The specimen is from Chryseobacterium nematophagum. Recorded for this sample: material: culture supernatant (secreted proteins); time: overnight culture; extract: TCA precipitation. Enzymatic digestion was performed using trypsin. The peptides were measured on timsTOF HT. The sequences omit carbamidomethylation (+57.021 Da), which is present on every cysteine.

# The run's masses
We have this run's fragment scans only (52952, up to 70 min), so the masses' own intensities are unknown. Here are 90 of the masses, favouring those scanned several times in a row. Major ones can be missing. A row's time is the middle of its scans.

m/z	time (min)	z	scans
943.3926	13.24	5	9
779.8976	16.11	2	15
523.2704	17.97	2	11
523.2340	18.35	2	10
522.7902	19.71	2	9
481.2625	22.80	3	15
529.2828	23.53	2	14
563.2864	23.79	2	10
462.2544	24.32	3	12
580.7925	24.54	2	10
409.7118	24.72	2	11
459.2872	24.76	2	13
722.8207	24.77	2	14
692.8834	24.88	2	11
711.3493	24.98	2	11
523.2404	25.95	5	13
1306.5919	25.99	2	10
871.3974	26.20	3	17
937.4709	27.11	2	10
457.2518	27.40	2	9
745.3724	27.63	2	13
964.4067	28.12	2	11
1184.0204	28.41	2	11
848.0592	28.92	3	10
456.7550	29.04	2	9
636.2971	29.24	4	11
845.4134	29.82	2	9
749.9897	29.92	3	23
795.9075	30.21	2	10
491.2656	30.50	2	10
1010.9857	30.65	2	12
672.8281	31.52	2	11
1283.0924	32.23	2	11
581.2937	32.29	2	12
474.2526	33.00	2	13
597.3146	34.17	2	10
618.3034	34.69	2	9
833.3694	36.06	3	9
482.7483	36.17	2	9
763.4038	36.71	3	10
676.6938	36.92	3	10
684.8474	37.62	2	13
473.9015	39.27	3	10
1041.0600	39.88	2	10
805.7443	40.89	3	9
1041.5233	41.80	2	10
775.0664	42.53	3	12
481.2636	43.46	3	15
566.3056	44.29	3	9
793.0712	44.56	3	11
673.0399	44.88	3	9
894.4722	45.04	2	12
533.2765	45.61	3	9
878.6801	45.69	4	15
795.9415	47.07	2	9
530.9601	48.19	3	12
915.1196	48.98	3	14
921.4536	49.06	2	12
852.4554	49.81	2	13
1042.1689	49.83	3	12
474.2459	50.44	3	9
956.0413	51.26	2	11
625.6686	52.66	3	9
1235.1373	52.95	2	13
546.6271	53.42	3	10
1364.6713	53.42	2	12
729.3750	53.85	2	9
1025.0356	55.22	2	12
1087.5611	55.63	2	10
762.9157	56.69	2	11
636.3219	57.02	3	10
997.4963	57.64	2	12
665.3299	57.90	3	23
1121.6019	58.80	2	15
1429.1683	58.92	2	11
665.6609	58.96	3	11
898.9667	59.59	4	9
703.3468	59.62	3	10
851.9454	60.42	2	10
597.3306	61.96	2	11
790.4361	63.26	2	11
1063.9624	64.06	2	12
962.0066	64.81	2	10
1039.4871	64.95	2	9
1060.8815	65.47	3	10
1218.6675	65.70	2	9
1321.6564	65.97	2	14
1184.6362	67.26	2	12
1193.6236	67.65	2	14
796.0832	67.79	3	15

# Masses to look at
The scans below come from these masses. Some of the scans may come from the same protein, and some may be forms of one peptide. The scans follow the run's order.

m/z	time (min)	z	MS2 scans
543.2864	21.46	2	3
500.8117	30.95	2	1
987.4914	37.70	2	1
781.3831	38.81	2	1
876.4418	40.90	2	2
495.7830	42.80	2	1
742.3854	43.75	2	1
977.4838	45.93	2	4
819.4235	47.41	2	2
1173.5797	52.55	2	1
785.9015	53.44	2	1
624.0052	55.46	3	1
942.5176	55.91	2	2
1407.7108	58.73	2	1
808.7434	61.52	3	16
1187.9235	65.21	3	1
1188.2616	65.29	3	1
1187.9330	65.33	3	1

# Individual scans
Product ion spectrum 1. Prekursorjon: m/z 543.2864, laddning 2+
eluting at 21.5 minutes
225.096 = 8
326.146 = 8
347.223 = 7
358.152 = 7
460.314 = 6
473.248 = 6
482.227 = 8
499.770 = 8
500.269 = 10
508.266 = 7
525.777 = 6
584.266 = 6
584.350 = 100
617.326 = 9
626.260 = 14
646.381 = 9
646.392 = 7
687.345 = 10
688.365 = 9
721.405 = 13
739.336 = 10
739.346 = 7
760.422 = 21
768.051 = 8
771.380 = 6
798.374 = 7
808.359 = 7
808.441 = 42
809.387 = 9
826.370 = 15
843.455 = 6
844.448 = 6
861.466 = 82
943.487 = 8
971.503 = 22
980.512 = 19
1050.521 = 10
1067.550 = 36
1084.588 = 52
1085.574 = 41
Top candidate: SHTNGELSLK
Confidence: firm
Alternatives: none
Interpreted peaks: 347.223 [y3] | 460.314 [y4] | 646.381 [y6] | 760.422 [y7] | 861.466 [y8] | 499.770 [y9^2+] | 225.096 [b2] | 326.146 [b3] | 626.260 [b6] | 739.336 [b7] | 826.370 [b8] | 843.455 [y8-H2O] | 844.448 [y8-NH3] | 980.512 [y9-H2O] | 808.359 [b8-H2O] | 798.374 [a8] | 500.269 [y9^2+ iso1]

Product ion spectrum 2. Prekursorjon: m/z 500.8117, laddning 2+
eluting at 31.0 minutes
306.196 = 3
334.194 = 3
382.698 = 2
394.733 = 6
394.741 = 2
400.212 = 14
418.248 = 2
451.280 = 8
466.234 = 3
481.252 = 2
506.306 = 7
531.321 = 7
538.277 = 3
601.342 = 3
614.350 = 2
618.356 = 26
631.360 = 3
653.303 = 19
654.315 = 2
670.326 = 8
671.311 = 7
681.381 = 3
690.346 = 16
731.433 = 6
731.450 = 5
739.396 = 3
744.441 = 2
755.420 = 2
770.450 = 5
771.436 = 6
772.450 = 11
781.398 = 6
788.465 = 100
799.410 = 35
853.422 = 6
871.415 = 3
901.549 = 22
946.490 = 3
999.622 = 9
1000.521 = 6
Top candidate: VIGLSLKDR
Confidence: tentative
Alternatives: VIGISLKDR [tentative]
Interpreted peaks under the best match: 418.248 [y3] | 531.321 [y4] | 618.356 [y5] | 731.433 [y6] | 788.465 [y7] | 394.733 [y7^2+] | 901.549 [y8] | 451.280 [y8^2+] | 601.342 [y5-NH3] | 770.450 [y7-H2O] | 771.436 [y7-NH3]

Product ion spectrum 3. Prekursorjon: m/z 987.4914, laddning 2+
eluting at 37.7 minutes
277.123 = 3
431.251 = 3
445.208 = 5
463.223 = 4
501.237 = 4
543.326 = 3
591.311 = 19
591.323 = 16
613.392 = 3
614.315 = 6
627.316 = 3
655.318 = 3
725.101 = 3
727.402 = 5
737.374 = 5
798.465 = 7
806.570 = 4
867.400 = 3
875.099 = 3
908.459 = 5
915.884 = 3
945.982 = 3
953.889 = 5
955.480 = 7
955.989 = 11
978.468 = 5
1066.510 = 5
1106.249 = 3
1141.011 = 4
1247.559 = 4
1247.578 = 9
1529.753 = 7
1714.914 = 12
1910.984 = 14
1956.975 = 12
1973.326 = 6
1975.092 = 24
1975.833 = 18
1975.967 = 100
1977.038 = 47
Top candidate: SGDIQLISHDGM(ox)LPPYSK
Confidence: good
Alternatives: none
Interpreted peaks: 591.311 [y5] | 908.459 [y8] | 1247.578 [y11] | 737.374 [y13^2+] | 1714.914 [y15] | 501.237 [b5] | 614.315 [b6] | 727.402 [b7] | 1066.510 [b10] | 978.468 [parent-H2O^2+]

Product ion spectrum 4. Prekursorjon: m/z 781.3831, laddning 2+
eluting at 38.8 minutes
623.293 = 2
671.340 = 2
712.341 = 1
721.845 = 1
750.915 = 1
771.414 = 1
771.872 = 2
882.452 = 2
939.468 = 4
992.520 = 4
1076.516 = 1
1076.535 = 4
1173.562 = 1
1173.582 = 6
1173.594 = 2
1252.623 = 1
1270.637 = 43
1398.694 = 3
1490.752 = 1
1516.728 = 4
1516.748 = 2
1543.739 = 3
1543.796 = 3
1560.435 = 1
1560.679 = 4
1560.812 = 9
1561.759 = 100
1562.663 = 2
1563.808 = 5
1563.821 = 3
Top candidate: YGAPPHGGLAFGFDR
Confidence: firm
Alternatives: none
Interpreted peaks: 712.341 [y6] | 882.452 [y8] | 939.468 [y9] | 1076.535 [y10] | 1173.582 [y11] | 1270.637 [y12] | 671.340 [y13^2+] | 1398.694 [y14] | 623.293 [b6] | 1252.623 [y12-H2O] | 1561.759 [parent]

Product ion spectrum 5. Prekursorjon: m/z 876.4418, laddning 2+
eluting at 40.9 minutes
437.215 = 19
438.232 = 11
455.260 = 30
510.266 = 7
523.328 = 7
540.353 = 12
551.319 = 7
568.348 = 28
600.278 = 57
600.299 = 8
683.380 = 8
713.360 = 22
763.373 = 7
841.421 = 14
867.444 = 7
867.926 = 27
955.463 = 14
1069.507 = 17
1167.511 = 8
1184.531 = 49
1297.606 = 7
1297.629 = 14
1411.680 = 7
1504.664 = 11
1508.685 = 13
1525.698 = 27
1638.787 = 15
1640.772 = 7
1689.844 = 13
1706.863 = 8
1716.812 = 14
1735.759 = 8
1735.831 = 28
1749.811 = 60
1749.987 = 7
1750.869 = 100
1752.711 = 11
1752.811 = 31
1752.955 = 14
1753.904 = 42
Top candidate: LINNIDNNQIYFDR
Confidence: firm
Alternatives: none
Interpreted peaks: 437.215 [y3] | 600.278 [y4] | 713.360 [y5] | 841.421 [y6] | 955.463 [y7] | 1069.507 [y8] | 1184.531 [y9] | 1297.606 [y10] | 1525.698 [y12] | 1638.787 [y13] | 455.260 [b4] | 568.348 [b5] | 683.380 [b6] | 1167.511 [y9-NH3] | 1508.685 [y12-NH3] | 438.232 [b4-NH3] | 551.319 [b5-NH3] | 540.353 [a5] | 867.444 [parent-H2O^2+] | 867.926 [parent-NH3^2+]

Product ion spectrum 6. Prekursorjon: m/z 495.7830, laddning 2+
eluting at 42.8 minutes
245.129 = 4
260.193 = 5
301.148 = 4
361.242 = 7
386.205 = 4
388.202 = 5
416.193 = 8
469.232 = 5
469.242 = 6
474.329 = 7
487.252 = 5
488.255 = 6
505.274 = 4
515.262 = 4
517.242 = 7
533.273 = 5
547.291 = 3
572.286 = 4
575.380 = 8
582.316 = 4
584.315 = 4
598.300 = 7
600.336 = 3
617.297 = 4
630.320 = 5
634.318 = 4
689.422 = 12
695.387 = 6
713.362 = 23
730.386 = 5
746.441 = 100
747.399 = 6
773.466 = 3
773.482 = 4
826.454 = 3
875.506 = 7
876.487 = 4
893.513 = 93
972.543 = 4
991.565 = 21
Top candidate: PFGNTLTLK
Confidence: firm
Alternatives: none
Interpreted peaks: 260.193 [y2] | 361.242 [y3] | 474.329 [y4] | 575.380 [y5] | 689.422 [y6] | 746.441 [y7] | 893.513 [y8] | 245.129 [b2] | 416.193 [b4] | 517.242 [b5] | 630.320 [b6] | 875.506 [y8-H2O] | 876.487 [y8-NH3] | 713.362 [b7-H2O] | 826.454 [b8-H2O] | 386.205 [int. GNTL]

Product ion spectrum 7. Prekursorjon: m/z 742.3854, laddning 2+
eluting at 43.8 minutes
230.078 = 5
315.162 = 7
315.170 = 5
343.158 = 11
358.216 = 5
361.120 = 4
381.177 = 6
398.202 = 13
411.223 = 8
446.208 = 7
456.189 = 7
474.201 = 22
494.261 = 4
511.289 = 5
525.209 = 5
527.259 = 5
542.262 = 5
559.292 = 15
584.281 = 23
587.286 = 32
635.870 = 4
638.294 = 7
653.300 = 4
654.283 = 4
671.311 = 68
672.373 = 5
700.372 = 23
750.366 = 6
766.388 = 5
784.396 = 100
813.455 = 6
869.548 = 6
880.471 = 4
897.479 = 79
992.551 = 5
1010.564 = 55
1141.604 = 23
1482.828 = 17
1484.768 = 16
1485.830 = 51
Top candidate: GGDLMLILSGNEHK
Confidence: firm
Alternatives: none
Interpreted peaks: 527.259 [y4] | 584.281 [y5] | 671.311 [y6] | 784.396 [y7] | 897.479 [y8] | 1010.564 [y9] | 1141.604 [y10] | 230.078 [b3] | 343.158 [b4] | 474.201 [b5] | 587.286 [b6] | 700.372 [b7] | 813.455 [b8] | 653.300 [y6-H2O] | 654.283 [y6-NH3] | 766.388 [y7-H2O] | 992.551 [y9-H2O] | 456.189 [b5-H2O] | 446.208 [a5] | 559.292 [a6] | 672.373 [a7] | 358.216 [int. LML]

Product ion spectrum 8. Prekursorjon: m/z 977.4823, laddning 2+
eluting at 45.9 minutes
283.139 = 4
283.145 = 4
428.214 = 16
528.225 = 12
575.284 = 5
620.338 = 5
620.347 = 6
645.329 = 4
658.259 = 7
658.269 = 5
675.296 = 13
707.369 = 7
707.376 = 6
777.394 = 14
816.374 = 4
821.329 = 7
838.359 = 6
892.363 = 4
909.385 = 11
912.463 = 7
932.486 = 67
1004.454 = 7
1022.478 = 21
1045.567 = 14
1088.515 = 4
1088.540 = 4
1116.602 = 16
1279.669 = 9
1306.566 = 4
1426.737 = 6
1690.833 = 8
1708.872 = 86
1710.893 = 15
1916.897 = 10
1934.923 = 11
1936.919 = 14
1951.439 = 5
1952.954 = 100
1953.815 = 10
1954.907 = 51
Top candidate: MNPGQFYALPQSPQTFK
Confidence: firm
Alternatives: none
Interpreted peaks: 620.338 [y5] | 707.369 [y6] | 932.486 [y8] | 1045.567 [y9] | 1116.602 [y10] | 1279.669 [y11] | 1426.737 [y12] | 1708.872 [y15] | 528.225 [b5] | 675.296 [b6] | 838.359 [b7] | 909.385 [b8] | 1022.478 [b9] | 658.269 [b6-NH3] | 821.329 [b7-NH3] | 892.363 [b8-NH3] | 1004.454 [b9-H2O] | 283.139 [int. PGQ]

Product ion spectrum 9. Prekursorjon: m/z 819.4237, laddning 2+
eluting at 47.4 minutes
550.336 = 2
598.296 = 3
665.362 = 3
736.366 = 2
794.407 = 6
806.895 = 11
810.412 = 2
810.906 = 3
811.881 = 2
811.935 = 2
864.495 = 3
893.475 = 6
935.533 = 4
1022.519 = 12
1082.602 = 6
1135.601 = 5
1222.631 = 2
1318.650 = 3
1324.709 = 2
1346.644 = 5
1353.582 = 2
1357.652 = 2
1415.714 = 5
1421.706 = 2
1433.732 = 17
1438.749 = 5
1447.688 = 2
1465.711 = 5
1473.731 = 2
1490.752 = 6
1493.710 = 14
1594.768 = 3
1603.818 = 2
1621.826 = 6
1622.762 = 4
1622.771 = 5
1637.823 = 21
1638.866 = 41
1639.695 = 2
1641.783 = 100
Top candidate: FGPNSIEVEDVYLR
Confidence: good
Alternatives: none
Interpreted peaks: 550.336 [y4] | 665.362 [y5] | 794.407 [y6] | 893.475 [y7] | 1022.519 [y8] | 1135.601 [y9] | 1222.631 [y10] | 1433.732 [y12] | 1490.752 [y13] | 1415.714 [y12-H2O] | 1473.731 [y13-NH3] | 598.296 [b6-H2O] | 810.412 [parent-H2O^2+] | 810.906 [parent-NH3^2+] | 1637.823 [parent]
Probably mixed in: SLNNQFASFIDKVR, 2+, precursor 819.94. Ions: 864.495 [y7] | 935.533 [y8] | 1082.602 [y9] | 1324.709 [y11] | 1438.749 [y12]

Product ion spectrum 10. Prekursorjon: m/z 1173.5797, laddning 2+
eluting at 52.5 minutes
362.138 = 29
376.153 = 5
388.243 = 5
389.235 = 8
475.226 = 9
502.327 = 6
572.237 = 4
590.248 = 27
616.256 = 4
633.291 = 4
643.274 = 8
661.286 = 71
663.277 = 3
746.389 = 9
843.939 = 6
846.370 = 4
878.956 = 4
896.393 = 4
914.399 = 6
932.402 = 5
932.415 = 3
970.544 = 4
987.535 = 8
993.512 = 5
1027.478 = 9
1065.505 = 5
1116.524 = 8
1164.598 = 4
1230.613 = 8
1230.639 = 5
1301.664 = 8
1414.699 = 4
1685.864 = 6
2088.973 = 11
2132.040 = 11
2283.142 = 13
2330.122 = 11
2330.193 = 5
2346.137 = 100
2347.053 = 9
Top candidate: DVM(ox)IDAPSSIANEQLDELELK
Confidence: firm
Alternatives: none
Interpreted peaks: 389.235 [y3] | 502.327 [y4] | 746.389 [y6] | 987.535 [y8] | 1230.613 [y10] | 1301.664 [y11] | 1685.864 [y15] | 878.956 [y16^2+] | 2132.040 [y19] | 362.138 [b3] | 475.226 [b4] | 590.248 [b5] | 661.286 [b6] | 932.402 [b9] | 1116.524 [b11] | 572.237 [b5-H2O] | 643.274 [b6-H2O] | 914.399 [b9-H2O] | 1027.478 [b10-H2O] | 633.291 [a6] | 2346.137 [parent] | 376.153 [int. M(ox)ID]

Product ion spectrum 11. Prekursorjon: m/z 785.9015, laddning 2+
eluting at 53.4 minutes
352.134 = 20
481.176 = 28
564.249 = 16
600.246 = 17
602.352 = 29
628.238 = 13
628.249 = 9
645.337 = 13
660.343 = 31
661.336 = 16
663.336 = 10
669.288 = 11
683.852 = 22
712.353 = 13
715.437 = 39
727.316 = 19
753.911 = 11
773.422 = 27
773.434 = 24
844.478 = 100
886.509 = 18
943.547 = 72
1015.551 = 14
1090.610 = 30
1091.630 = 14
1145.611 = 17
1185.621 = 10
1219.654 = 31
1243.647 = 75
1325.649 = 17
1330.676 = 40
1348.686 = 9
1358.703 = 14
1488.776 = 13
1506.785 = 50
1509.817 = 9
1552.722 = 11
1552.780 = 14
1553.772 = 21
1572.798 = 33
Top candidate: FGM(ox)EFVELNELVK
Confidence: firm
Alternatives: none
Interpreted peaks: 602.352 [y5] | 715.437 [y6] | 844.478 [y7] | 943.547 [y8] | 1090.610 [y9] | 1219.654 [y10] | 683.852 [y11^2+] | 712.353 [y12^2+] | 352.134 [b3] | 481.176 [b4] | 628.238 [b5] | 727.316 [b6] | 1348.686 [y11-H2O] | 564.249 [b5-CH4SO] | 600.246 [a5]

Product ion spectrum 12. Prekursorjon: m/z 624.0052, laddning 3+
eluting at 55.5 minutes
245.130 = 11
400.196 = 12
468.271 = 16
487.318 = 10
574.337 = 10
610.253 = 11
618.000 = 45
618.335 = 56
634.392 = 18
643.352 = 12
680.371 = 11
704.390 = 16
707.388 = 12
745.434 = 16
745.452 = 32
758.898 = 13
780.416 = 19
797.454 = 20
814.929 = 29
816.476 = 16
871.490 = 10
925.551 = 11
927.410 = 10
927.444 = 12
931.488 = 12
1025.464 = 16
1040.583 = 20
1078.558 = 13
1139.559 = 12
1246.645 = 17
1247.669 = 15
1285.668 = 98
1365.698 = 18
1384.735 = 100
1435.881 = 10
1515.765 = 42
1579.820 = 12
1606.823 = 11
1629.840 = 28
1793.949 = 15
Top candidate: QLLMVGGMDKYFQIVK
Confidence: firm
Alternatives: none
Interpreted peaks: 487.318 [y4] | 634.392 [y5] | 797.454 [y6] | 925.551 [y7] | 1040.583 [y8] | 1285.668 [y11] | 1384.735 [y12] | 1515.765 [y13] | 814.929 [y14^2+] | 780.416 [y6-NH3] | 468.271 [b4-H2O] | 927.444 [b9-H2O] | 1606.823 [b14-H2O] | 618.000 [parent-H2O^3+] | 618.335 [parent-NH3^3+] | 245.130 [int. LM]

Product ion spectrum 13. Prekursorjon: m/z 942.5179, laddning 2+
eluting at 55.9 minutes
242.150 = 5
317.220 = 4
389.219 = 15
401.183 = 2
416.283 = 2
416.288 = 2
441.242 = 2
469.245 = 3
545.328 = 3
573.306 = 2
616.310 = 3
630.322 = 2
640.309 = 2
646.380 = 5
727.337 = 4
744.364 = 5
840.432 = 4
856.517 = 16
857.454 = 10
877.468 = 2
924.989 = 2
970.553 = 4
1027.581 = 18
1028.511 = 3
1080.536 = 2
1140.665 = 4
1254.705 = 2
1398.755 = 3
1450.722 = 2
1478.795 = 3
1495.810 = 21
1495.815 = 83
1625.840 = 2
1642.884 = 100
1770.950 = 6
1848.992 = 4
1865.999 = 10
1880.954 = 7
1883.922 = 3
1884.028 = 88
Top candidate: IQFPSGNIGNPITEVIGK
Confidence: firm
Alternatives: none
Interpreted peaks: 317.220 [y3] | 416.288 [y4] | 545.328 [y5] | 646.380 [y6] | 856.517 [y8] | 970.553 [y9] | 1027.581 [y10] | 1140.665 [y11] | 1254.705 [y12] | 1398.755 [y14] | 1495.810 [y15] | 1642.884 [y16] | 1770.950 [y17] | 242.150 [b2] | 389.219 [b3] | 573.306 [b5] | 630.322 [b6] | 744.364 [b7] | 857.454 [b8] | 1028.511 [b10] | 1478.795 [y15-NH3] | 1625.840 [y16-NH3] | 877.468 [y17-NH3^2+] | 469.245 [b4-NH3] | 727.337 [b7-NH3] | 840.432 [b8-NH3] | 1450.722 [b14-H2O] | 1884.028 [parent]

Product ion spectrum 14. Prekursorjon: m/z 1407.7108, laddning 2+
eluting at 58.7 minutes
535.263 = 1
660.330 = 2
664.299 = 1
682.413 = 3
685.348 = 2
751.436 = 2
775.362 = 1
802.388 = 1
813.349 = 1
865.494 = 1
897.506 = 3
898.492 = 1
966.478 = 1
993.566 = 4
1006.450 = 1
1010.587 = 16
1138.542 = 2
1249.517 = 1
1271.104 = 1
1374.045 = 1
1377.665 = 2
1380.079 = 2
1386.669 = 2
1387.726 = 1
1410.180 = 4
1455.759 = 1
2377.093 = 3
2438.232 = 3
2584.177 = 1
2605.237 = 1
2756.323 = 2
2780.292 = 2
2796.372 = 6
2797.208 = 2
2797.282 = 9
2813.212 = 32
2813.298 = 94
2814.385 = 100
Top candidate: LVILNESQLPPFTIEDETDGGEELR
Confidence: good
Alternatives: none
Interpreted peaks: 660.330 [y6] | 775.362 [y7] | 1249.517 [y11] | 682.413 [b6] | 897.506 [b8] | 1010.587 [b9] | 751.436 [b7-H2O] | 993.566 [b9-NH3] | 2814.385 [parent]

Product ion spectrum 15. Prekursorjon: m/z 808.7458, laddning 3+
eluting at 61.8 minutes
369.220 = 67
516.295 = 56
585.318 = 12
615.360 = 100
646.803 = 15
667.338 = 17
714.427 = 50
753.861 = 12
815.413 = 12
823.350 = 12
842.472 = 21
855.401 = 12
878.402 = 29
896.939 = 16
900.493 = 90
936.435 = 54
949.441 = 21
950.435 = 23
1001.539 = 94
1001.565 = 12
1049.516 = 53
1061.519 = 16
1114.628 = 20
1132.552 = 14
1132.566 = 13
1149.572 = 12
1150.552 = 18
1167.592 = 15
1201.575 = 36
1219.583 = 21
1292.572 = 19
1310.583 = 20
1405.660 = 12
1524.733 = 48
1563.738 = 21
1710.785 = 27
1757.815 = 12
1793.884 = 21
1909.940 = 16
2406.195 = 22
Top candidate: LGDDAITDFLAINLASTDYAGHK at M+3
Confidence: tentative
Alternatives: none
Interpreted peaks: 878.402 [y8] | 949.441 [y9] | 1061.519 [b10] | 1132.552 [b11]

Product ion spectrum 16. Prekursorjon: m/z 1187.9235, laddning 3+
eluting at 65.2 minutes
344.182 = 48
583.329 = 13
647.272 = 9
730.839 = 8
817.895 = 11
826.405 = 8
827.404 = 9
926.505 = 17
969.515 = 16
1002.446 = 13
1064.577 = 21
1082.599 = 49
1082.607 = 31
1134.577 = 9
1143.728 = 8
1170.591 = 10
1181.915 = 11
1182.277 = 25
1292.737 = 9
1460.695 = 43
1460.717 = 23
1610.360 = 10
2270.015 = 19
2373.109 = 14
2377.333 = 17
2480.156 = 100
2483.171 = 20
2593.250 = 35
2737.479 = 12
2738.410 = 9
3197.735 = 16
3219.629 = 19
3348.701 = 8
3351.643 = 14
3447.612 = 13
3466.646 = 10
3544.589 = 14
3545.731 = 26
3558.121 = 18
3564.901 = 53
Top candidate: LVANGWNTLLPINQYTESSPDNSSWEGLLGSAK
Confidence: tentative
Alternatives: none
Interpreted peaks: 1134.577 [y11] | 1460.695 [y14] | 817.895 [y16^2+] | 2270.015 [y21] | 2480.156 [y23] | 2593.250 [y24] | 969.515 [b9] | 1082.599 [b10] | 1292.737 [b12] | 1181.915 [parent-H2O^3+]

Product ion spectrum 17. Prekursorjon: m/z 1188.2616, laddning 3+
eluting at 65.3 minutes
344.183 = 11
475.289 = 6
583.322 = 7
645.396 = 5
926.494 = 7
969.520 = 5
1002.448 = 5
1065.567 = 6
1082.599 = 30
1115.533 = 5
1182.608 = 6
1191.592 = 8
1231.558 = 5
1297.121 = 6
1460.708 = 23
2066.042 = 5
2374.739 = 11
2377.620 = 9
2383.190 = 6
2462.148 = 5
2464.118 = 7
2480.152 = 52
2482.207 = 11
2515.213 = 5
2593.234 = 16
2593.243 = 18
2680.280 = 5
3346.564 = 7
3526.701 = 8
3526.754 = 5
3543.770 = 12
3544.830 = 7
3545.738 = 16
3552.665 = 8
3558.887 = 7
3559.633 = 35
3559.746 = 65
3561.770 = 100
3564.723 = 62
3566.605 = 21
Top candidate: LVANGWNTLLPINQYTESSPDNSSWEGLLGSAK at M+1
Confidence: tentative
Alternatives: none
Interpreted peaks: 475.289 [y5] | 645.396 [y7] | 1460.708 [y14] | 2480.152 [y23] | 2593.243 [y24] | 1297.121 [y24^2+] | 969.520 [b9] | 1082.599 [b10] | 2515.213 [b23] | 2462.148 [y23-H2O] | 1231.558 [y23-H2O^2+] | 1065.567 [b10-NH3] | 3561.770 [parent]

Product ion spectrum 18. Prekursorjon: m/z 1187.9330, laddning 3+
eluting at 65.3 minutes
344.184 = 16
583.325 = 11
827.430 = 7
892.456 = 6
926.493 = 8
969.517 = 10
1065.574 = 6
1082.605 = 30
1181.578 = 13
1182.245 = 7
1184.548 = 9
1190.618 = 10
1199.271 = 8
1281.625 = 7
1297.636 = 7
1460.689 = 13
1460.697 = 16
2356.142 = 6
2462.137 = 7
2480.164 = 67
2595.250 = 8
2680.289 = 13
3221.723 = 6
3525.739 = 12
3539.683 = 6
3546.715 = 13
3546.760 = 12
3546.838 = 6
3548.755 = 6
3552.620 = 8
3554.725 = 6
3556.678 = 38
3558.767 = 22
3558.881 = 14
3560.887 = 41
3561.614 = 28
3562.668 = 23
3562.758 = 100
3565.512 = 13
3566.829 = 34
Top candidate: LVANGWNTLLPINQYTESSPDNSSWEGLLGSAK
Confidence: tentative
Alternatives: none
Interpreted peaks: 1460.697 [y14] | 2480.164 [y23] | 969.517 [b9] | 1082.605 [b10] | 2462.137 [y23-H2O] | 1065.574 [b10-NH3] | 1182.245 [parent-NH3^3+]

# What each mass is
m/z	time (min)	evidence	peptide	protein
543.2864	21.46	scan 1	SHTNGELSLK	aspS
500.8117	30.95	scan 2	VIGLSLKDR (I or L uncertain)	Alkaline phosphatase family protein (A0A3M7LBP6)
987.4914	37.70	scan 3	SGDIQLISHDGM(ox)LPPYSK	Alkaline phosphatase family protein (A0A3M7LBP6)
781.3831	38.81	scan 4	YGAPPHGGLAFGFDR	aspS
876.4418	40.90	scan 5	LINNIDNNQIYFDR	Alkaline phosphatase family protein (A0A3M7LBP6)
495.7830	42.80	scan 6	PFGNTLTLK	Alkaline phosphatase family protein (A0A3M7LBP6)
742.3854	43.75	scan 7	GGDLMLILSGNEHK	aspS
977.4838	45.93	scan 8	MNPGQFYALPQSPQTFK	aspS
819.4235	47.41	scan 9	FGPNSIEVEDVYLR	Alkaline phosphatase family protein (A0A3M7LBP6)
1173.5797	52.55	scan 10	DVM(ox)IDAPSSIANEQLDELELK	aspS
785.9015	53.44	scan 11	FGM(ox)EFVELNELVK	aspS
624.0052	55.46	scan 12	QLLMVGGMDKYFQIVK	aspS
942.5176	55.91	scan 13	IQFPSGNIGNPITEVIGK	Alkaline phosphatase family protein (A0A3M7LBP6)
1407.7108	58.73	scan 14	LVILNESQLPPFTIEDETDGGEELR	aspS
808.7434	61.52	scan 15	LGDDAITDFLAINLASTDYAGHK at M+3 (uncertain)	Alkaline phosphatase family protein (A0A3M7LBP6), if the peptide is right
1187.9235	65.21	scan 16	LVANGWNTLLPINQYTESSPDNSSWEGLLGSAK (uncertain)	Alkaline phosphatase family protein (A0A3M7LBP6), if the peptide is right
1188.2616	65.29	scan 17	LVANGWNTLLPINQYTESSPDNSSWEGLLGSAK at M+1 (uncertain)	Alkaline phosphatase family protein (A0A3M7LBP6), if the peptide is right
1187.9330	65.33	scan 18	LVANGWNTLLPINQYTESSPDNSSWEGLLGSAK (uncertain)	Alkaline phosphatase family protein (A0A3M7LBP6), if the peptide is right

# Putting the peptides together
- Scans 1, 4, 7, 8, 10, 11, 12 and 14: 8 peptides of Aspartate--tRNA ligase (aspS, A0A3M7L5V3). These scans cover residues 4-13, 100-124, 185-217, 291-303, 384-397, 520-534 and 559-579 of its 584 residues.
- Scans 2, 3, 5, 6, 9 and 13: 6 peptides of Alkaline phosphatase family protein (D1632_07150, A0A3M7LBP6). These scans cover residues 158-166, 271-279, 313-326, 395-408, 466-483 and 531-548 of its 548 residues. Scans 15, 16, 17 and 18 may belong here too.